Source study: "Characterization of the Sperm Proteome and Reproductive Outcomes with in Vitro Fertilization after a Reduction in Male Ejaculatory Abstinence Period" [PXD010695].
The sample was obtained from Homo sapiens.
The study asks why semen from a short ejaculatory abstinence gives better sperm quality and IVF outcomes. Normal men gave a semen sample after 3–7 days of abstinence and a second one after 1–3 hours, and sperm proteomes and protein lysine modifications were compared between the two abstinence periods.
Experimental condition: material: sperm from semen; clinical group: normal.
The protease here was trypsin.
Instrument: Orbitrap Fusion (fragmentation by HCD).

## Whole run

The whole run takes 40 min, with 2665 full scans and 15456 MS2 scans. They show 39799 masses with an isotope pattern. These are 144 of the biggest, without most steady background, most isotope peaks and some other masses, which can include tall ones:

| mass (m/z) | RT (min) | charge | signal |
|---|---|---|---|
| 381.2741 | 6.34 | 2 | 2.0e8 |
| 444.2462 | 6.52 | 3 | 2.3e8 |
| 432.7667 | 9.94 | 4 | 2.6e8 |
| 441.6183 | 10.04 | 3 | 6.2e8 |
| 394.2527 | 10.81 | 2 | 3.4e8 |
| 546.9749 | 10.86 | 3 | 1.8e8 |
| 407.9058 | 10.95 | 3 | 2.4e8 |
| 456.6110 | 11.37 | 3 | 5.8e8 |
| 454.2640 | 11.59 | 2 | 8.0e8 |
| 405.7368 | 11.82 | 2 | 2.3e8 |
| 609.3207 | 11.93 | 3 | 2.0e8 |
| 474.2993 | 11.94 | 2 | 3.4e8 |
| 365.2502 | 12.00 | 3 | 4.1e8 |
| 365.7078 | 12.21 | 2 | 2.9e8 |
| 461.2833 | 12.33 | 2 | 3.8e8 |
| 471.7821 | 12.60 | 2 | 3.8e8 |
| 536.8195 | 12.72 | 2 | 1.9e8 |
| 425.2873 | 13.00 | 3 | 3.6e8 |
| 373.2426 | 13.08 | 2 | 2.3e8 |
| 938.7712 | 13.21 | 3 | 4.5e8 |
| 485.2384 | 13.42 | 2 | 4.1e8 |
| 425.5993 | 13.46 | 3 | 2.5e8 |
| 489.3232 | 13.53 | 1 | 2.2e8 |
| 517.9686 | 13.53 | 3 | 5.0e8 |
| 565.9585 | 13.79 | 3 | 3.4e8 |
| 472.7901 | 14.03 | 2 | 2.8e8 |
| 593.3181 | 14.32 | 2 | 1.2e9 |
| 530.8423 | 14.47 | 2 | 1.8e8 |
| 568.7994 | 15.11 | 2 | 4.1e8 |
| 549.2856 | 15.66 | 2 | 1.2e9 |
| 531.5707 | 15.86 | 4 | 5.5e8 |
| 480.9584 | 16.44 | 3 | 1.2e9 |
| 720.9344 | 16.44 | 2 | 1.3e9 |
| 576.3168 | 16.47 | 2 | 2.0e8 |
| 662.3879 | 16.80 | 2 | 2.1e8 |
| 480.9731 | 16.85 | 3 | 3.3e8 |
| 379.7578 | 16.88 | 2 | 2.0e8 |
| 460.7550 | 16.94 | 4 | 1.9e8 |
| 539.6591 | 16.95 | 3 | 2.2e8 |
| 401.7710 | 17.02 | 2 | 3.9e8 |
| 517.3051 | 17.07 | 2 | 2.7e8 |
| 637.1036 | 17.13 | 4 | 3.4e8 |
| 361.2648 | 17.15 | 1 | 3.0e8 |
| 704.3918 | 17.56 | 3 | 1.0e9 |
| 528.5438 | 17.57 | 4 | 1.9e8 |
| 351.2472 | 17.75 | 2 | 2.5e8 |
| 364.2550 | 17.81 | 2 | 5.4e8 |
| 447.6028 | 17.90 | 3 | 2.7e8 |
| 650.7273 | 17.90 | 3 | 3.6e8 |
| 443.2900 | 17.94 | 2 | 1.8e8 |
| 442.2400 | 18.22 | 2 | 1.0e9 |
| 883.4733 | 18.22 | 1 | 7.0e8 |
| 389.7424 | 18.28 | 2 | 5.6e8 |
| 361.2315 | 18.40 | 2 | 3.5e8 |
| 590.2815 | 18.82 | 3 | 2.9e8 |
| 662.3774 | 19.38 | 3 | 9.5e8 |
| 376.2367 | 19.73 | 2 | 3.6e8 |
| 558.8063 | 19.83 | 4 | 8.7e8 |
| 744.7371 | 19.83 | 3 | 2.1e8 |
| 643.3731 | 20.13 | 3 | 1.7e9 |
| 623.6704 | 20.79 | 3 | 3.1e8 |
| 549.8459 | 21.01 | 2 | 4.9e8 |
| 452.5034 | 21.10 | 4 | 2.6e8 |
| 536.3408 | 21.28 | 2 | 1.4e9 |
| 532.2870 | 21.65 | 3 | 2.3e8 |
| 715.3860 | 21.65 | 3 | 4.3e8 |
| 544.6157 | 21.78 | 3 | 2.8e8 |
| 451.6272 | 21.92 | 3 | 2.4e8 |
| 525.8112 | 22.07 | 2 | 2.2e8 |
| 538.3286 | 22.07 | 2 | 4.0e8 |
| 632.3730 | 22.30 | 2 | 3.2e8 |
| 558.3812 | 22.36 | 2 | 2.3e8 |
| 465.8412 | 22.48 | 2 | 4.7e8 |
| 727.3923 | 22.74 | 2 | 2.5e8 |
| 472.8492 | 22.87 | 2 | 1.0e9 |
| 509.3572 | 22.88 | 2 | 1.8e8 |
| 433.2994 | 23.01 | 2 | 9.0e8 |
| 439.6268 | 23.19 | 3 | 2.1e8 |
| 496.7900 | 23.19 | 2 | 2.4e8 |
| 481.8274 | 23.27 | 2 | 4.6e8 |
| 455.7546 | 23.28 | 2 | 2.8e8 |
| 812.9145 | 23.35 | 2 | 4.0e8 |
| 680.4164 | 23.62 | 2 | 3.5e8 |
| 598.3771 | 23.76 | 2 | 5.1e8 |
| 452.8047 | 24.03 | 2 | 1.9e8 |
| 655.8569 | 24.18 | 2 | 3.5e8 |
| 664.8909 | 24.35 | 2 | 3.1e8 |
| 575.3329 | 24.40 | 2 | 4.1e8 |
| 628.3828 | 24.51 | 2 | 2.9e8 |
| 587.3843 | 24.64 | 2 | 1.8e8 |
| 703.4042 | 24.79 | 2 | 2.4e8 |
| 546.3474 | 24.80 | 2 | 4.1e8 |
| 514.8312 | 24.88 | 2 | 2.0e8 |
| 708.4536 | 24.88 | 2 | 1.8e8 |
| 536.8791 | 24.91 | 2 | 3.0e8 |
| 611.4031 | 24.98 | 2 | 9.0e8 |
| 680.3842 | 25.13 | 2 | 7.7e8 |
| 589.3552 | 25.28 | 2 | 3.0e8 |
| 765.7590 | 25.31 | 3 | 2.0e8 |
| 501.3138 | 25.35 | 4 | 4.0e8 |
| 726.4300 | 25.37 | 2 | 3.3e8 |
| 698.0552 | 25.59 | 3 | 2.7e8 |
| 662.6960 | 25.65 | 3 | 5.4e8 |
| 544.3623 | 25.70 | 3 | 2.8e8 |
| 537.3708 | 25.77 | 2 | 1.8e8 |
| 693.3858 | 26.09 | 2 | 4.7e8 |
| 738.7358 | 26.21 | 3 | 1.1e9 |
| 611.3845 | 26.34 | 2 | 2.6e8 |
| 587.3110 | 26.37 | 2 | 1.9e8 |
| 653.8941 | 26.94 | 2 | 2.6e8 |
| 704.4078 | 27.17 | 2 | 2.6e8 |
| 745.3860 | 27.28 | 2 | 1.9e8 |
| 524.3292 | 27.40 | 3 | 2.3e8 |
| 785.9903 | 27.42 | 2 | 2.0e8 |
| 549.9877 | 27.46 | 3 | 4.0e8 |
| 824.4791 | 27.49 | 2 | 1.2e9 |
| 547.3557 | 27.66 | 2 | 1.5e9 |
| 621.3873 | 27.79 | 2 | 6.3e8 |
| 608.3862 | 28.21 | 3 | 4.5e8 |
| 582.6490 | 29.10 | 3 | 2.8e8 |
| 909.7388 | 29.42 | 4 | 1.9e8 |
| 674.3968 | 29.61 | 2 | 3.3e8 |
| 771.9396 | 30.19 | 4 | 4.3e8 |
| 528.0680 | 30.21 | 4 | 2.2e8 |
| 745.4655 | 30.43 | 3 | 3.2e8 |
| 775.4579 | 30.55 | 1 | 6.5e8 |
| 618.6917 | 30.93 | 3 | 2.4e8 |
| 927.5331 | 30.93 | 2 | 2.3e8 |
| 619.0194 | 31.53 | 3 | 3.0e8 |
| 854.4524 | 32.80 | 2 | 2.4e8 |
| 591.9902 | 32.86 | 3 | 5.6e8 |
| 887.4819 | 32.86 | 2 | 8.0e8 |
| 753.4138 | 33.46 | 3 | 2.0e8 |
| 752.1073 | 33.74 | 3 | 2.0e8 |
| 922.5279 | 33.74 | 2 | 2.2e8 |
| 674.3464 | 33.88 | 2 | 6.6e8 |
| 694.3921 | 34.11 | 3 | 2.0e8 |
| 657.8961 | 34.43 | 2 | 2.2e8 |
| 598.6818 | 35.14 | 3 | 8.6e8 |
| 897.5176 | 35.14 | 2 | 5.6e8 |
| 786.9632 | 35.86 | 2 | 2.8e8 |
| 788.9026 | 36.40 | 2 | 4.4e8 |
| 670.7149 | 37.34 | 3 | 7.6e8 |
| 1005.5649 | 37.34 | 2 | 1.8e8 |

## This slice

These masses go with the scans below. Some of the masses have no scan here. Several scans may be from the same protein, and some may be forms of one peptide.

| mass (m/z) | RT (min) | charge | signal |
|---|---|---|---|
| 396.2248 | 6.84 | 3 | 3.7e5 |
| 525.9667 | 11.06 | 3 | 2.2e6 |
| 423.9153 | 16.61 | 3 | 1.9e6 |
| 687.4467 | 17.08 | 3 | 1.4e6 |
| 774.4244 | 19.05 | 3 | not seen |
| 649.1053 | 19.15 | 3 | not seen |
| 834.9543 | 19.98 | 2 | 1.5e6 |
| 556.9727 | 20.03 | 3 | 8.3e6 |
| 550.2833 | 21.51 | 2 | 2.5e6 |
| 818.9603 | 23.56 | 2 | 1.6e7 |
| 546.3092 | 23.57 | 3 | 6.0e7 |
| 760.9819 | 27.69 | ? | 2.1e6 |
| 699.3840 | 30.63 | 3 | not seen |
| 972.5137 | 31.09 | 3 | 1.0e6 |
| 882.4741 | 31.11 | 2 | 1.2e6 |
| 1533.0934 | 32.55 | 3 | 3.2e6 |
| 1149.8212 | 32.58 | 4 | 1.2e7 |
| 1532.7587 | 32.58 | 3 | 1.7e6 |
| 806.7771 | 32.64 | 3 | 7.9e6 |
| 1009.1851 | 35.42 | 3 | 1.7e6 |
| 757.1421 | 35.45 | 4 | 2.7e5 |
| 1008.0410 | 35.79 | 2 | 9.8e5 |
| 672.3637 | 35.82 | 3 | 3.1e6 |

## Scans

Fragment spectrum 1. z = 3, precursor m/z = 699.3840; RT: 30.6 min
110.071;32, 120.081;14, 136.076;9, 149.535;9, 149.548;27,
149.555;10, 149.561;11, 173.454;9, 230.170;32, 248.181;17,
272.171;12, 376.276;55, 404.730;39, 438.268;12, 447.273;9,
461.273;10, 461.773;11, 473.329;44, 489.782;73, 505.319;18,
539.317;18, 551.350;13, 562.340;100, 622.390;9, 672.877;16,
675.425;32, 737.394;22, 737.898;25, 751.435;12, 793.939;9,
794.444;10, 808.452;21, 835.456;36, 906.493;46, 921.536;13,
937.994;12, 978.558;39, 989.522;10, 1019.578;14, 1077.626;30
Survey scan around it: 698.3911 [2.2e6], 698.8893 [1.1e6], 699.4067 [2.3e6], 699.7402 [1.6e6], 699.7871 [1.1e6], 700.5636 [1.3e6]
Leading candidate: unknown

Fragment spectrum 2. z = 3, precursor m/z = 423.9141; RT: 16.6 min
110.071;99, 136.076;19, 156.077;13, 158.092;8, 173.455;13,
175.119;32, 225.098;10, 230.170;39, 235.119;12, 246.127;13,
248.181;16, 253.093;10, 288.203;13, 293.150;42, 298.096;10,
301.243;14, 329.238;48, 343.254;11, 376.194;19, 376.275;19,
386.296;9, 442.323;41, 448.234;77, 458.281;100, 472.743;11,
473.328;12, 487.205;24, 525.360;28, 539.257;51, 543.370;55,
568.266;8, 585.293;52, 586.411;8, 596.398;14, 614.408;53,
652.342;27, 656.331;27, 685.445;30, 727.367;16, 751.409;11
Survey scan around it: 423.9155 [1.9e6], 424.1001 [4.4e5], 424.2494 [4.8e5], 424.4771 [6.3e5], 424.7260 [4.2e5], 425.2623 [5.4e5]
Leading candidate: [TMT6plex]-VLTAAHC[Carbamidomethyl]IR, 99%
Protein: Prostate-specific antigen (KLK3, P07288) (or a close relative)
Fragment matches: 110.071 is H immonium; 158.092 is y(1)-17; 175.119 is y(1); 230.170 is cleaved tag; 288.203 is y(2); 293.150 is y(4)^2; 298.096 is HC[Carbamidomethyl] internal; 301.243 is a(1); 329.238 is b(1); 442.323 is b(2); 448.234 is y(3); 525.360 is b(3)-18; 543.370 is b(3); 568.266 is y(4)-17; 585.293 is y(4); 586.411 is a(4); 596.398 is b(4)-18; 614.408 is b(4); 656.331 is y(5); 685.445 is b(5); 727.367 is y(6)

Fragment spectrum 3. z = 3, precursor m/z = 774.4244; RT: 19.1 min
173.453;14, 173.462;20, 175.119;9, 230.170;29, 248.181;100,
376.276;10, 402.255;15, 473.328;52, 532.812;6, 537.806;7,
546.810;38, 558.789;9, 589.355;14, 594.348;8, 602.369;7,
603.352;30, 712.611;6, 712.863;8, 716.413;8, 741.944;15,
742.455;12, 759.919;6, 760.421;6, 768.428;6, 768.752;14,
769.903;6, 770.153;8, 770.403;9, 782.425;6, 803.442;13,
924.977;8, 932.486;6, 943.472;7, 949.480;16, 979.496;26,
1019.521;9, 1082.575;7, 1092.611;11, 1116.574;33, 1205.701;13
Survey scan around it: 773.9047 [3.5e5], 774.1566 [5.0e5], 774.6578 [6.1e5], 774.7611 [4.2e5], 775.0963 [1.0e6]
Leading candidate: [TMT6plex]-TK[TMT6plex]DMASLPSESNEPK[TMT6plex], 99%
Protein: SEC23-interacting protein (SEC23IP, Q9Y6Y8)
Fragment matches: 230.170 is cleaved tag; 376.276 is y(1); 402.255 is b(3)^2; 473.328 is y(2); 537.806 is b(6)-18^2; 546.810 is b(6)^2; 558.789 is y(8)^2; 594.348 is b(7)-18^2; 602.369 is y(3); 603.352 is b(7)^2; 716.413 is y(4); 759.919 is b(10)^2; 760.421 is b(10)^2 13C; 768.428 is prec-18^3; 768.752 is prec-17^3; 803.442 is y(5); 924.977 is b(13)^2; 932.486 is y(6); 1019.521 is y(7); 1092.611 is b(6); 1116.574 is y(8); 1205.701 is b(7)

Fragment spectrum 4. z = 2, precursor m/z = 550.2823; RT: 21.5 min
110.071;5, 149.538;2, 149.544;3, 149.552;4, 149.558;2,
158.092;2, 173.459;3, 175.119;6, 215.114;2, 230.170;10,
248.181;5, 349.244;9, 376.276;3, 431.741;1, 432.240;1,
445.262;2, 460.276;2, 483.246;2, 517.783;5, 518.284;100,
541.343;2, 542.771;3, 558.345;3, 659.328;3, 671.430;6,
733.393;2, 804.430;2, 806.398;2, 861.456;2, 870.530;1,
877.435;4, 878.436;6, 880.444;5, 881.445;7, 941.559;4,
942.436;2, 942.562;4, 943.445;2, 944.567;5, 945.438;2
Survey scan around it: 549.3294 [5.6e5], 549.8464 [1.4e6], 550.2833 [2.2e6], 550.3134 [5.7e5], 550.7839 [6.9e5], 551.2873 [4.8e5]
Leading candidate: [TMT6plex]-FM[Oxidation]LC[Carbamidomethyl]AGR, 60%; alternatively something unlisted, 40%
Protein: Prostate-specific antigen (KLK3, P07288), if the peptide is right
Fragment matches: 158.092 is y(1)-17; 175.119 is y(1); 215.114 is y(2)-17; 230.170 is cleaved tag; 349.244 is a(1); 460.276 is b(2)-64; 518.284 is prec-64^2; 659.328 is y(6)-64; 733.393 is b(4)-64; 804.430 is b(5)-64

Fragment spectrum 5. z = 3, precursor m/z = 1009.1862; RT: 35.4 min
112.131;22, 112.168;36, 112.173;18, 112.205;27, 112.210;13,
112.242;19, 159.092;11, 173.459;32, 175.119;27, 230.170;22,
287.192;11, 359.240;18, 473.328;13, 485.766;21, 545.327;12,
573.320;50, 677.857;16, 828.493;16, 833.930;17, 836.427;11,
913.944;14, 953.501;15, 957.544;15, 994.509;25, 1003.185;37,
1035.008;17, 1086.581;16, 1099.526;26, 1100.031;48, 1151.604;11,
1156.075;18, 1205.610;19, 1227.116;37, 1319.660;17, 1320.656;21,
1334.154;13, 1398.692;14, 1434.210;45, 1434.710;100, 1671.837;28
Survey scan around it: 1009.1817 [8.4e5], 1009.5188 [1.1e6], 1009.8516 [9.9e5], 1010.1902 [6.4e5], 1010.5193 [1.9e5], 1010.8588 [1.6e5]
Leading candidate: [TMT6plex]-GTGQPGSRPTWPSQC[Carbamidomethyl]LEELVQELAR, 99%
Protein: Protein Shroom1 (SHROOM1, Q2M3G4)
Fragment matches: 159.092 is W immonium; 175.119 is y(1); 230.170 is cleaved tag; 287.192 is b(1); 359.240 is y(3); 485.766 is b(8)^2; 545.327 is a(4); 573.320 is b(4); 677.857 is b(11)^2; 828.493 is y(7); 833.930 is b(14)^2; 836.427 is y(14)^2; 913.944 is b(15)^2; 953.501 is b(8)-17; 957.544 is y(8); 1003.185 is prec-18^3; 1035.008 is b(17)^2; 1086.581 is y(9); 1099.526 is b(18)^2; 1100.031 is b(18)^2 13C; 1151.604 is b(10)-17; 1156.075 is b(19)^2; 1205.610 is b(20)^2; 1227.116 is y(21)^2; 1319.660 is y(23)^2; 1334.154 is b(22)^2; 1671.837 is y(14)

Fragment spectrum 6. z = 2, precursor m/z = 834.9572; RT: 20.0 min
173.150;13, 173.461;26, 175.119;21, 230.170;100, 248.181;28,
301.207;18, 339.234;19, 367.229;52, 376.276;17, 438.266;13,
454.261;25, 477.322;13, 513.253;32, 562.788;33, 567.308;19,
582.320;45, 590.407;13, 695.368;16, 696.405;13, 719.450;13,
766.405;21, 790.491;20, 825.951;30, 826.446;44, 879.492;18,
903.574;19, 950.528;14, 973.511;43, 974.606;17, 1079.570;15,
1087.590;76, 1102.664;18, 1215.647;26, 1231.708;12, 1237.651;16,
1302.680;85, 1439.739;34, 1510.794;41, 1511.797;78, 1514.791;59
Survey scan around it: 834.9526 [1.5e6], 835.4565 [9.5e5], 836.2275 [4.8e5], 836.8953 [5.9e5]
Leading candidate: [TMT6plex]-HSQPW[Dioxidation]QVLVASR, 85%; alternatively something unlisted, 15%
Protein: Prostate-specific antigen (KLK3, P07288)
Fragment matches: 175.119 is y(1); 230.170 is cleaved tag; 339.234 is a(1); 367.229 is b(1); 454.261 is b(2); 513.253 is b(6)^2; 562.788 is b(7)^2; 582.320 is b(3); 825.951 is prec-18^2; 826.446 is prec-17^2; 973.511 is y(8)-17; 1087.590 is y(9); 1215.647 is y(10); 1237.651 is b(8); 1302.680 is y(11)

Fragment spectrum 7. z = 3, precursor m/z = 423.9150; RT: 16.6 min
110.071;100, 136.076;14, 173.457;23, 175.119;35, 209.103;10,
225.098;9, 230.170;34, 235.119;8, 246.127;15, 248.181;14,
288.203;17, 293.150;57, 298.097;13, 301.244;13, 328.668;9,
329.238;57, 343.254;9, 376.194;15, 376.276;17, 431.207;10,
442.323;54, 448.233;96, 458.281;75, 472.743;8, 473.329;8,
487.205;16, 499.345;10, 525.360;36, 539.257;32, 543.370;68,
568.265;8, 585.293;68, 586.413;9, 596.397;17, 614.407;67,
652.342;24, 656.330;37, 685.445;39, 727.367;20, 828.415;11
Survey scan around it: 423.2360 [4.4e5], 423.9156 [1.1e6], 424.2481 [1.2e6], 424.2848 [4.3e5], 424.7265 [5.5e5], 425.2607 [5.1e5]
Same precursor as scan 2 and at about the same time. Recurring here: scan 2's b(5), y(1), y(2), y(3), y(4), y(4)^2, y(5) and y(6).
Leading candidate: [TMT6plex]-VLTAAHC[Carbamidomethyl]IR, 99%
Protein: Prostate-specific antigen (KLK3, P07288) (or a close relative)
Fragment matches: 110.071 is H immonium; 175.119 is y(1); 209.103 is AH internal; 230.170 is cleaved tag; 288.203 is y(2); 293.150 is y(4)^2; 298.097 is HC[Carbamidomethyl] internal; 301.244 is a(1); 328.668 is y(5)^2; 329.238 is b(1); 431.207 is y(3)-17; 442.323 is b(2); 448.233 is y(3); 525.360 is b(3)-18; 543.370 is b(3); 568.265 is y(4)-17; 585.293 is y(4); 586.413 is a(4); 596.397 is b(4)-18; 614.407 is b(4); 656.330 is y(5); 685.445 is b(5); 727.367 is y(6); 828.415 is y(7)

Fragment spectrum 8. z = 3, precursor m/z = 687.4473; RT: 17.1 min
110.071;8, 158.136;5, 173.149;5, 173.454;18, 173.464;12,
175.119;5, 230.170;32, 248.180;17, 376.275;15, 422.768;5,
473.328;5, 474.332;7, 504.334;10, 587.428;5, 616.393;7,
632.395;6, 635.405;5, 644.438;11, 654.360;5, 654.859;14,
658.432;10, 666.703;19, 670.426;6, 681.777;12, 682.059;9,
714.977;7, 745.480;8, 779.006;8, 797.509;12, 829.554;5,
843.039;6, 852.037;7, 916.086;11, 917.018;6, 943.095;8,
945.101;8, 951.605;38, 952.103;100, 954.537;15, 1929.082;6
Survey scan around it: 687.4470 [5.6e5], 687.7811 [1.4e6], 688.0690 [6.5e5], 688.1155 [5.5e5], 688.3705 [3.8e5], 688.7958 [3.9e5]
Leading candidate: [TMT6plex]-K[TMT6plex]IEK[TMT6plex]EIQQK[TMT6plex], 99%
Protein: Leucine--tRNA ligase, cytoplasmic (LARS1, Q9P2J5)
Fragment matches: 230.170 is cleaved tag; 376.275 is y(1); 504.334 is y(2); 587.428 is b(1); 616.393 is y(6)^2; 632.395 is y(3); 658.432 is b(5)^2; 681.777 is prec-17^3; 714.977 is b(6)^2; 745.480 is y(4); 779.006 is b(7)^2; 829.554 is b(3); 843.039 is b(8)^2

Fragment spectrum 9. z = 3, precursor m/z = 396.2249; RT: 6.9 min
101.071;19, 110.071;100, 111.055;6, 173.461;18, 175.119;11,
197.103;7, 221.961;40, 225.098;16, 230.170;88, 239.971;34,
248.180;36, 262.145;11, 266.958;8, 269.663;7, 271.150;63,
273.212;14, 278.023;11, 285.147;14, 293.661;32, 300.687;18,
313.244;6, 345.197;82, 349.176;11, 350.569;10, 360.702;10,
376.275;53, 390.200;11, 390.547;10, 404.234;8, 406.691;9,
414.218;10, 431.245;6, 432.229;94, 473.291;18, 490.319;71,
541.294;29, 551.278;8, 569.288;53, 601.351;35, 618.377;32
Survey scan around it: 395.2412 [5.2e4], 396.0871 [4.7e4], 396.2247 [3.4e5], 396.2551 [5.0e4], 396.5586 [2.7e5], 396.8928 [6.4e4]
Leading candidate: none found

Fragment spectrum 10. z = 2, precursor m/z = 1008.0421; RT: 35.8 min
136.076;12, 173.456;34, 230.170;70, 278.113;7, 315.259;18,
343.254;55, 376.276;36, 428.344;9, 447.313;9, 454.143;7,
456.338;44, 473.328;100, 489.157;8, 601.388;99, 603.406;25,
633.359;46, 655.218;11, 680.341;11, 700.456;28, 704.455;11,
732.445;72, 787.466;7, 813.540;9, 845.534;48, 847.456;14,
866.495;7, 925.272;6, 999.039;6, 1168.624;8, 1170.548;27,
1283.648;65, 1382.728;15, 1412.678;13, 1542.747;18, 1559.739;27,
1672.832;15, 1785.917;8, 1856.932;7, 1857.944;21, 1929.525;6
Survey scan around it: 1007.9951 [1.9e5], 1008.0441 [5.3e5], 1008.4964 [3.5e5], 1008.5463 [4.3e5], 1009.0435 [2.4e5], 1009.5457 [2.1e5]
Leading candidate: [TMT6plex]-LIFELYC[Carbamidomethyl]DVC[Carbamidomethyl]PK[TMT6plex], 99%
Protein: Probable inactive peptidyl-prolyl cis-trans isomerase-like 6 (PPIL6, Q8IXY8)
Fragment matches: 136.076 is Y immonium; 230.170 is cleaved tag; 315.259 is a(1); 343.254 is b(1); 376.276 is y(1); 428.344 is a(2); 456.338 is b(2); 473.328 is y(2); 603.406 is b(3); 633.359 is y(3); 704.455 is a(4); 732.445 is b(4); 845.534 is b(5); 847.456 is y(5); 999.039 is prec-18^2; 1168.624 is b(7); 1170.548 is y(7); 1283.648 is b(8); 1382.728 is b(9); 1412.678 is y(9); 1542.747 is b(10); 1559.739 is y(10); 1672.832 is y(11)

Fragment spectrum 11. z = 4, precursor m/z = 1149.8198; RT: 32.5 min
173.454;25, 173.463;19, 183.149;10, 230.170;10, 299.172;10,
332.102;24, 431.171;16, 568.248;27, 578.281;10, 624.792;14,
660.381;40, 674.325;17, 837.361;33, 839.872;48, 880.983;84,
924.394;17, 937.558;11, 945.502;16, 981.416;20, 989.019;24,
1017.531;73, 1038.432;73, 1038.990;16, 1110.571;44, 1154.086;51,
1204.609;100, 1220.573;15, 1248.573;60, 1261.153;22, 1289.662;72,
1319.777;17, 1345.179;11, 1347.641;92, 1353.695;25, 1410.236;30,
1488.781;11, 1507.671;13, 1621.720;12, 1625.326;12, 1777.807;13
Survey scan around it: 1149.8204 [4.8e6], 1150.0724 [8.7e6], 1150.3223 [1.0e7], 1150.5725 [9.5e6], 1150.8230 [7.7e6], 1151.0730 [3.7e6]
Leading candidate: [TMT6plex]-STC[Carbamidomethyl]SGDSGGPLVC[Carbamidomethyl]NGVLQGITSWGSEPC[Carbamidomethyl]ALPERPSLYTK[TMT6plex], 99%
Protein: Prostate-specific antigen (KLK3, P07288)
Fragment matches: 230.170 is cleaved tag; 299.172 is LQG internal; 332.102 is C[Carbamidomethyl]NG internal; 431.171 is VC[Carbamidomethyl]NG internal; 578.281 is b(3); 660.381 is y(9)^2; 837.361 is b(6); 880.983 is y(13)^2; 924.394 is b(7); 937.558 is y(6); 945.502 is y(14)^2; 981.416 is b(8); 989.019 is y(15)^2; 1017.531 is y(16)^2; 1038.432 is b(9); 1110.571 is y(17)^2; 1154.086 is y(18)^2; 1204.609 is y(19)^2; 1220.573 is a(11); 1248.573 is b(11); 1261.153 is y(20)^2; 1289.662 is y(21)^2; 1345.179 is y(22)-17^2; 1347.641 is b(12); 1353.695 is y(22)^2; 1410.236 is y(23)^2; 1507.671 is b(13); 1621.720 is b(14); 1625.326 is y(27)^2; 1777.807 is b(16)

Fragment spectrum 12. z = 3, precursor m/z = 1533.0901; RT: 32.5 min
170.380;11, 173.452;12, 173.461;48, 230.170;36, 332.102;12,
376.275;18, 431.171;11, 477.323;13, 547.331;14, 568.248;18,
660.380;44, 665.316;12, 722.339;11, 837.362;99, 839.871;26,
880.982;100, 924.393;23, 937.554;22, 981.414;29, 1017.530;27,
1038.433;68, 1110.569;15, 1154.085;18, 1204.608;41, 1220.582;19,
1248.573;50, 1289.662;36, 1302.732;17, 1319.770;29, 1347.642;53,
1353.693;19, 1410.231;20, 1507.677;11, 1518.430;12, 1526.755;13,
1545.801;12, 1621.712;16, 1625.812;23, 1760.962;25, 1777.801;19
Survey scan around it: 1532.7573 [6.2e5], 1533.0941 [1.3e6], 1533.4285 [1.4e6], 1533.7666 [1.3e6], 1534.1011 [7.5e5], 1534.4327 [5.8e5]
Leading candidate: [TMT6plex]-STC[Carbamidomethyl]SGDSGGPLVC[Carbamidomethyl]NGVLQGITSWGSEPC[Carbamidomethyl]ALPERPSLYTK[TMT6plex] at M+1, 90%
Protein: Prostate-specific antigen (KLK3, P07288)
Fragment matches: 230.170 is cleaved tag; 332.102 is C[Carbamidomethyl]NG internal; 376.275 is y(1); 431.171 is VC[Carbamidomethyl]NG internal; 477.323 is y(2); 547.331 is y(7)^2; 660.380 is y(9)^2; 665.316 is b(4); 722.339 is b(5); 837.362 is b(6); 880.982 is y(13)^2; 924.393 is b(7); 937.554 is y(6); 981.414 is b(8); 1017.530 is y(16)^2; 1038.433 is b(9); 1110.569 is y(17)^2; 1154.085 is y(18)^2; 1204.608 is y(19)^2; 1220.582 is a(11); 1248.573 is b(11); 1289.662 is y(21)^2; 1302.732 is y(9)-17; 1347.642 is b(12); 1353.693 is y(22)^2; 1410.231 is y(23)^2; 1507.677 is b(13); 1526.755 is prec-18^3; 1621.712 is b(14); 1760.962 is y(13); 1777.801 is b(16)

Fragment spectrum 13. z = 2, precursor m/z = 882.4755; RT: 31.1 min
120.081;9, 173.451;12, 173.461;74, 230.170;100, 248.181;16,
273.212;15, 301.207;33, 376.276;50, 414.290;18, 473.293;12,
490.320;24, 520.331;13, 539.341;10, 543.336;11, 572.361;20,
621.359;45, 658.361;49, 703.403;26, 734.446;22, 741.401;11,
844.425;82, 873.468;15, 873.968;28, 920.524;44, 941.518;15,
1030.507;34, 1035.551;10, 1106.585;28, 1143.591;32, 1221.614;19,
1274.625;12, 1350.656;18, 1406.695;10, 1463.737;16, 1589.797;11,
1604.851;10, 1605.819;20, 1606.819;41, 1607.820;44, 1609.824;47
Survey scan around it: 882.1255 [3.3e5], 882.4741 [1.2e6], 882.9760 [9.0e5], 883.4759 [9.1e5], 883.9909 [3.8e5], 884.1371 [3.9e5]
Leading candidate: [TMT6plex]-AIEDADWIMNK[TMT6plex], 99%
Protein: LYR motif-containing protein 9 (LYRM9, A8MSI8)
Fragment matches: 230.170 is cleaved tag; 273.212 is a(1); 301.207 is b(1); 376.276 is y(1); 414.290 is b(2); 473.293 is y(2)-17; 490.320 is y(2); 543.336 is b(3); 621.359 is y(3); 658.361 is b(4); 734.446 is y(4); 844.425 is b(6); 873.468 is prec-18^2; 873.968 is prec-17^2; 920.524 is y(5); 1030.507 is b(7); 1035.551 is y(6); 1106.585 is y(7); 1143.591 is b(8); 1221.614 is y(8); 1274.625 is b(9); 1350.656 is y(9); 1463.737 is y(10)

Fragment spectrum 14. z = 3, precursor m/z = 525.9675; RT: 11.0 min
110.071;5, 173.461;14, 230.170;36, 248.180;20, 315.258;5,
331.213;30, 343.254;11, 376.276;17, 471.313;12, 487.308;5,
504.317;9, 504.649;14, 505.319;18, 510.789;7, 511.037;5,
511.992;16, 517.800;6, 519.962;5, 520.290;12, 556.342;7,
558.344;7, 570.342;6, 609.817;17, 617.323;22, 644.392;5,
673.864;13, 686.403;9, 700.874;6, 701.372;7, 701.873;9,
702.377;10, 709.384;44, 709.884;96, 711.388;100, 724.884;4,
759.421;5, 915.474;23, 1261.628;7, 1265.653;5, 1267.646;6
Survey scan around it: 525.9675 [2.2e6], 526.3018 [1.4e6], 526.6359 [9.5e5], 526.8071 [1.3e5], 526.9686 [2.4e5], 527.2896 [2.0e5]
Leading candidate: [TMT6plex]-IQSQNDREK[TMT6plex], 99%
Protein: Leucine--tRNA ligase, cytoplasmic (LARS1, Q9P2J5)
Fragment matches: 230.170 is cleaved tag; 315.258 is a(1); 331.213 is y(3)^2; 343.254 is b(1); 376.276 is y(1); 471.313 is b(2); 487.308 is y(2)-18; 505.319 is y(2); 519.962 is prec-18^3; 520.290 is prec-17^3; 558.344 is b(3); 617.323 is y(8)^2; 644.392 is y(3)-17; 686.403 is b(4); 759.421 is y(4)-17; 915.474 is b(6)

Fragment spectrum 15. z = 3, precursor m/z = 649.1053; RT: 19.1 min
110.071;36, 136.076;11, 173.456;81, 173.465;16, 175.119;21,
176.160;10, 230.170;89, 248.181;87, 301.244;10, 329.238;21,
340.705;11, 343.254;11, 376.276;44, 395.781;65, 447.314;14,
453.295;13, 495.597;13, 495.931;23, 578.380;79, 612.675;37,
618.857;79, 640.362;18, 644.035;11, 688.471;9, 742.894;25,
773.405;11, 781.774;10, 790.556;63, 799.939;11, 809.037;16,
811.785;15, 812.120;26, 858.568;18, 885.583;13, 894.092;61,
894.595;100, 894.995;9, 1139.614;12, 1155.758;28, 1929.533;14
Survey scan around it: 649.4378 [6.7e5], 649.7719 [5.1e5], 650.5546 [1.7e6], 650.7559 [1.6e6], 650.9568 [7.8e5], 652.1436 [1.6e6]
Leading candidate: [TMT6plex]-VQLIK[TMT6plex]N[Deamidated]GK[TMT6plex]K[TMT6plex], 98%
Protein: Small ribosomal subunit protein uS12 (RPS23, P62266)
Fragment matches: 230.170 is cleaved tag; 301.244 is a(1); 329.238 is b(1); 376.276 is y(1); 395.781 is y(3)^2; 453.295 is y(4)^2; 578.380 is b(6)^2; 688.471 is y(6)^2; 790.556 is y(3); 809.037 is y(8)^2; 1155.758 is b(6)

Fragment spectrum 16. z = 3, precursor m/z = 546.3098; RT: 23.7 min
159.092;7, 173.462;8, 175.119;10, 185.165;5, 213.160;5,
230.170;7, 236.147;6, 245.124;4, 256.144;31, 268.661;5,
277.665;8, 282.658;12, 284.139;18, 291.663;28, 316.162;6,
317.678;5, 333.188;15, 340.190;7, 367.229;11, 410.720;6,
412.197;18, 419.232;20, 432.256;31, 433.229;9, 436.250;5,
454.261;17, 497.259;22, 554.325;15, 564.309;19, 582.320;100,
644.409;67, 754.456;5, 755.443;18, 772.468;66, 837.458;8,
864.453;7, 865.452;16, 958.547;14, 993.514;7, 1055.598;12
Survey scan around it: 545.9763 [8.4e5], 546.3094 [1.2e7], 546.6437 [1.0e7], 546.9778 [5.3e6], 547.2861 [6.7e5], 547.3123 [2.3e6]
Relative to scan 6, the neutral mass is about 31.99 Da lighter. The peaks in common include that scan's b(1), b(2), b(3) and y(1). Shifted by that mass, divided by the ion's charge: scan 6's b(6)^2 to 497.259, y(9) to 1055.598.
Leading candidate: [TMT6plex]-HSQPWQVLVASR, 99%
Protein: Prostate-specific antigen (KLK3, P07288)
Fragment matches: 159.092 is W immonium; 175.119 is y(1); 185.165 is VL-28 internal; 213.160 is VL internal; 230.170 is cleaved tag; 245.124 is y(2)-17; 256.144 is PW-28 internal; 282.658 is b(3)-18^2; 284.139 is PW internal; 291.663 is b(3)^2; 316.162 is y(3)-17; 333.188 is y(3); 340.190 is b(4)^2; 367.229 is b(1); 412.197 is QPW internal; 432.256 is y(4); 433.229 is b(5)^2; 436.250 is b(2)-18; 454.261 is b(2); 497.259 is b(6)^2; 554.325 is a(3); 564.309 is b(3)-18; 582.320 is b(3); 644.409 is y(6); 754.456 is y(7)-18; 755.443 is y(7)-17; 772.468 is y(7); 837.458 is a(5); 865.452 is b(5); 958.547 is y(8); 993.514 is b(6); 1055.598 is y(9)

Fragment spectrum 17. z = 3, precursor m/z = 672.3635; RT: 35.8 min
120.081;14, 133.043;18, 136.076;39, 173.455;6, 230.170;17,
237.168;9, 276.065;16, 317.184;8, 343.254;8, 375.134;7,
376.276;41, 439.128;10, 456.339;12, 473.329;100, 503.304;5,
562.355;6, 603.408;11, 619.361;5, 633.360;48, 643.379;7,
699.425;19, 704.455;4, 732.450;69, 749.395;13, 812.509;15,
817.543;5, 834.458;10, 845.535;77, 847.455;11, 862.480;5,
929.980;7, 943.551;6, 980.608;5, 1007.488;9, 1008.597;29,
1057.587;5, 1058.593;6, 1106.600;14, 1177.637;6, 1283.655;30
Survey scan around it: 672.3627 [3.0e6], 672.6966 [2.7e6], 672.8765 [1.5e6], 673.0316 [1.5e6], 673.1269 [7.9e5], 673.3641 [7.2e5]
The same neutral mass as scan 10, at another charge and at about the same time. Shared peaks include scan 10's b(3), b(4), b(5), b(8), y(1), y(2), y(3) and y(5).
Leading candidate: [TMT6plex]-LIFELYC[Carbamidomethyl]DVC[Carbamidomethyl]PK[TMT6plex], 99%
Protein: Probable inactive peptidyl-prolyl cis-trans isomerase-like 6 (PPIL6, Q8IXY8)
Fragment matches: 120.081 is F immonium; 133.043 is C(cam) immonium; 136.076 is Y immonium; 230.170 is cleaved tag; 237.168 is y(2)^2; 276.065 is C[Carbamidomethyl]D internal; 317.184 is y(3)^2; 343.254 is b(1); 375.134 is C[Carbamidomethyl]DV internal; 376.276 is y(1); 439.128 is YC[Carbamidomethyl]D internal; 456.339 is b(2); 473.329 is y(2); 603.408 is b(3); 633.360 is y(3); 704.455 is a(4); 732.450 is b(4); 817.543 is a(5); 845.535 is b(5); 847.455 is y(5); 980.608 is a(6); 1007.488 is y(6); 1008.597 is b(6); 1283.655 is b(8)
Another precursor seems to contribute: [TMT6plex]-ATTPVIMVGPGTGVAPFIGFIQER (4+), giving 503.304 is b(3); 699.425 is b(5); 749.395 is y(6); 812.509 is b(6); 862.480 is y(7); 943.551 is b(7); 1106.600 is y(9); 1177.637 is y(10)

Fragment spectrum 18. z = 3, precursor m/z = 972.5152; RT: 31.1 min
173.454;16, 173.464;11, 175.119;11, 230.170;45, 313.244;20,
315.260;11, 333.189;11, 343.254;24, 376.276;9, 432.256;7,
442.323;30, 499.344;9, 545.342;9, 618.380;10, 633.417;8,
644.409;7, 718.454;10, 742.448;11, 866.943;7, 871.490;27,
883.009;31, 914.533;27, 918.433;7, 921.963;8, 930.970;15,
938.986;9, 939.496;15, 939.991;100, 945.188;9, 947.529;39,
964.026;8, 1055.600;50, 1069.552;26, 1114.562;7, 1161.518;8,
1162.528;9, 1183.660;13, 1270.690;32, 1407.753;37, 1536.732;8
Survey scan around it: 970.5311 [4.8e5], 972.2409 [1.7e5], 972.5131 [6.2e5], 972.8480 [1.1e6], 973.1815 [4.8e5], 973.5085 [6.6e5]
Against scan 16, this peptide measures about 1278.62 Da heavier. Recurring here: that scan's y(1), y(3), y(4), y(6) and y(9). Shifted by that mass, divided by the ion's charge: that scan's b(3)^2 to 930.970 (b(12)^2 here).
Leading candidate: [TMT6plex]-IVGGWEC[Trioxidation]EK[TMT6plex]HSQPWQVLVASR, 90%
Protein: Prostate-specific antigen (KLK3, P07288)
Fragment matches: 175.119 is y(1); 230.170 is cleaved tag; 315.260 is a(1); 333.189 is y(3); 343.254 is b(1); 432.256 is y(4); 442.323 is b(2); 499.344 is b(3); 545.342 is y(5); 644.409 is y(6); 742.448 is b(5); 866.943 is b(11)^2; 871.490 is b(6); 883.009 is y(13)^2; 921.963 is b(12)-18^2; 930.970 is b(12)^2; 947.529 is y(14)^2; 1055.600 is y(9); 1183.660 is y(10); 1270.690 is y(11); 1407.753 is y(12)

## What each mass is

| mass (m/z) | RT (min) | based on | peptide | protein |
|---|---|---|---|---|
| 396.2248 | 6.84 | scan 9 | unknown | - |
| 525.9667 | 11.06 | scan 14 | [TMT6plex]-IQSQNDREK[TMT6plex] | LARS1 |
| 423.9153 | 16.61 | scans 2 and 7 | [TMT6plex]-VLTAAHC[Carbamidomethyl]IR | KLK3 (or a close relative) |
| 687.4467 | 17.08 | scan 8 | [TMT6plex]-K[TMT6plex]IEK[TMT6plex]EIQQK[TMT6plex] | LARS1 |
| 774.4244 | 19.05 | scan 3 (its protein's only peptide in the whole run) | [TMT6plex]-TK[TMT6plex]DMASLPSESNEPK[TMT6plex] | SEC23IP (rests on one peptide) |
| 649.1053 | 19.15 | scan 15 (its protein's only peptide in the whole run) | [TMT6plex]-VQLIK[TMT6plex]N[Deamidated]GK[TMT6plex]K[TMT6plex] | RPS23 (rests on one peptide) |
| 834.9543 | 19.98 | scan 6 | [TMT6plex]-HSQPW[Dioxidation]QVLVASR | KLK3 |
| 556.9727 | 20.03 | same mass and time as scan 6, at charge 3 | [TMT6plex]-HSQPW[Dioxidation]QVLVASR | KLK3 |
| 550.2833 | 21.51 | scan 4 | [TMT6plex]-FM[Oxidation]LC[Carbamidomethyl]AGR (uncertain) | KLK3, if the peptide is right |
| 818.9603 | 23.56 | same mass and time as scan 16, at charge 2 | [TMT6plex]-HSQPWQVLVASR | KLK3 |
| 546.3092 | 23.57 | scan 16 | [TMT6plex]-HSQPWQVLVASR | KLK3 |
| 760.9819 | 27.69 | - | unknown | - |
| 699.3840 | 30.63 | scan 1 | unknown | - |
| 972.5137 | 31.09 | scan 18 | [TMT6plex]-IVGGWEC[Trioxidation]EK[TMT6plex]HSQPWQVLVASR | KLK3 |
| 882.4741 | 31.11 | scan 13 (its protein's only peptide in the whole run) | [TMT6plex]-AIEDADWIMNK[TMT6plex] | LYRM9 (rests on one peptide) |
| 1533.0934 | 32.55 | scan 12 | [TMT6plex]-STC[Carbamidomethyl]SGDSGGPLVC[Carbamidomethyl]NGVLQGITSWGSEPC[Carbamidomethyl]ALPERPSLYTK[TMT6plex] at M+1 | KLK3 |
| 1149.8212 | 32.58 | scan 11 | [TMT6plex]-STC[Carbamidomethyl]SGDSGGPLVC[Carbamidomethyl]NGVLQGITSWGSEPC[Carbamidomethyl]ALPERPSLYTK[TMT6plex] | KLK3 |
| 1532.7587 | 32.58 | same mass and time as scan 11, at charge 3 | [TMT6plex]-STC[Carbamidomethyl]SGDSGGPLVC[Carbamidomethyl]NGVLQGITSWGSEPC[Carbamidomethyl]ALPERPSLYTK[TMT6plex] | KLK3 |
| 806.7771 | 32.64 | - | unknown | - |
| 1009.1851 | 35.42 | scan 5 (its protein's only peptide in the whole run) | [TMT6plex]-GTGQPGSRPTWPSQC[Carbamidomethyl]LEELVQELAR | SHROOM1 (rests on one peptide) |
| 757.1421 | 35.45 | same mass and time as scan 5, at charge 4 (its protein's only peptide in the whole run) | [TMT6plex]-GTGQPGSRPTWPSQC[Carbamidomethyl]LEELVQELAR | SHROOM1 (rests on one peptide) |
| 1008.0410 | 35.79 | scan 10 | [TMT6plex]-LIFELYC[Carbamidomethyl]DVC[Carbamidomethyl]PK[TMT6plex] | PPIL6 |
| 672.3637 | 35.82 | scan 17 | [TMT6plex]-LIFELYC[Carbamidomethyl]DVC[Carbamidomethyl]PK[TMT6plex] | PPIL6 |

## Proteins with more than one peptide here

- Scans 2, 6, 7, 11, 12, 16 and 18: 4 peptides of Prostate-specific antigen (KLK3, P07288). These scans cover residues 25-45, 60-68 and 207-245 of its 261 residues. 1 of the peptides could also come from a close relative. Scan 4 may belong here too.
- Scans 8 and 14: 2 peptides of Leucine--tRNA ligase, cytoplasmic (LARS1, Q9P2J5). These scans cover residues 15-23 and 451-459 of its 1176 residues.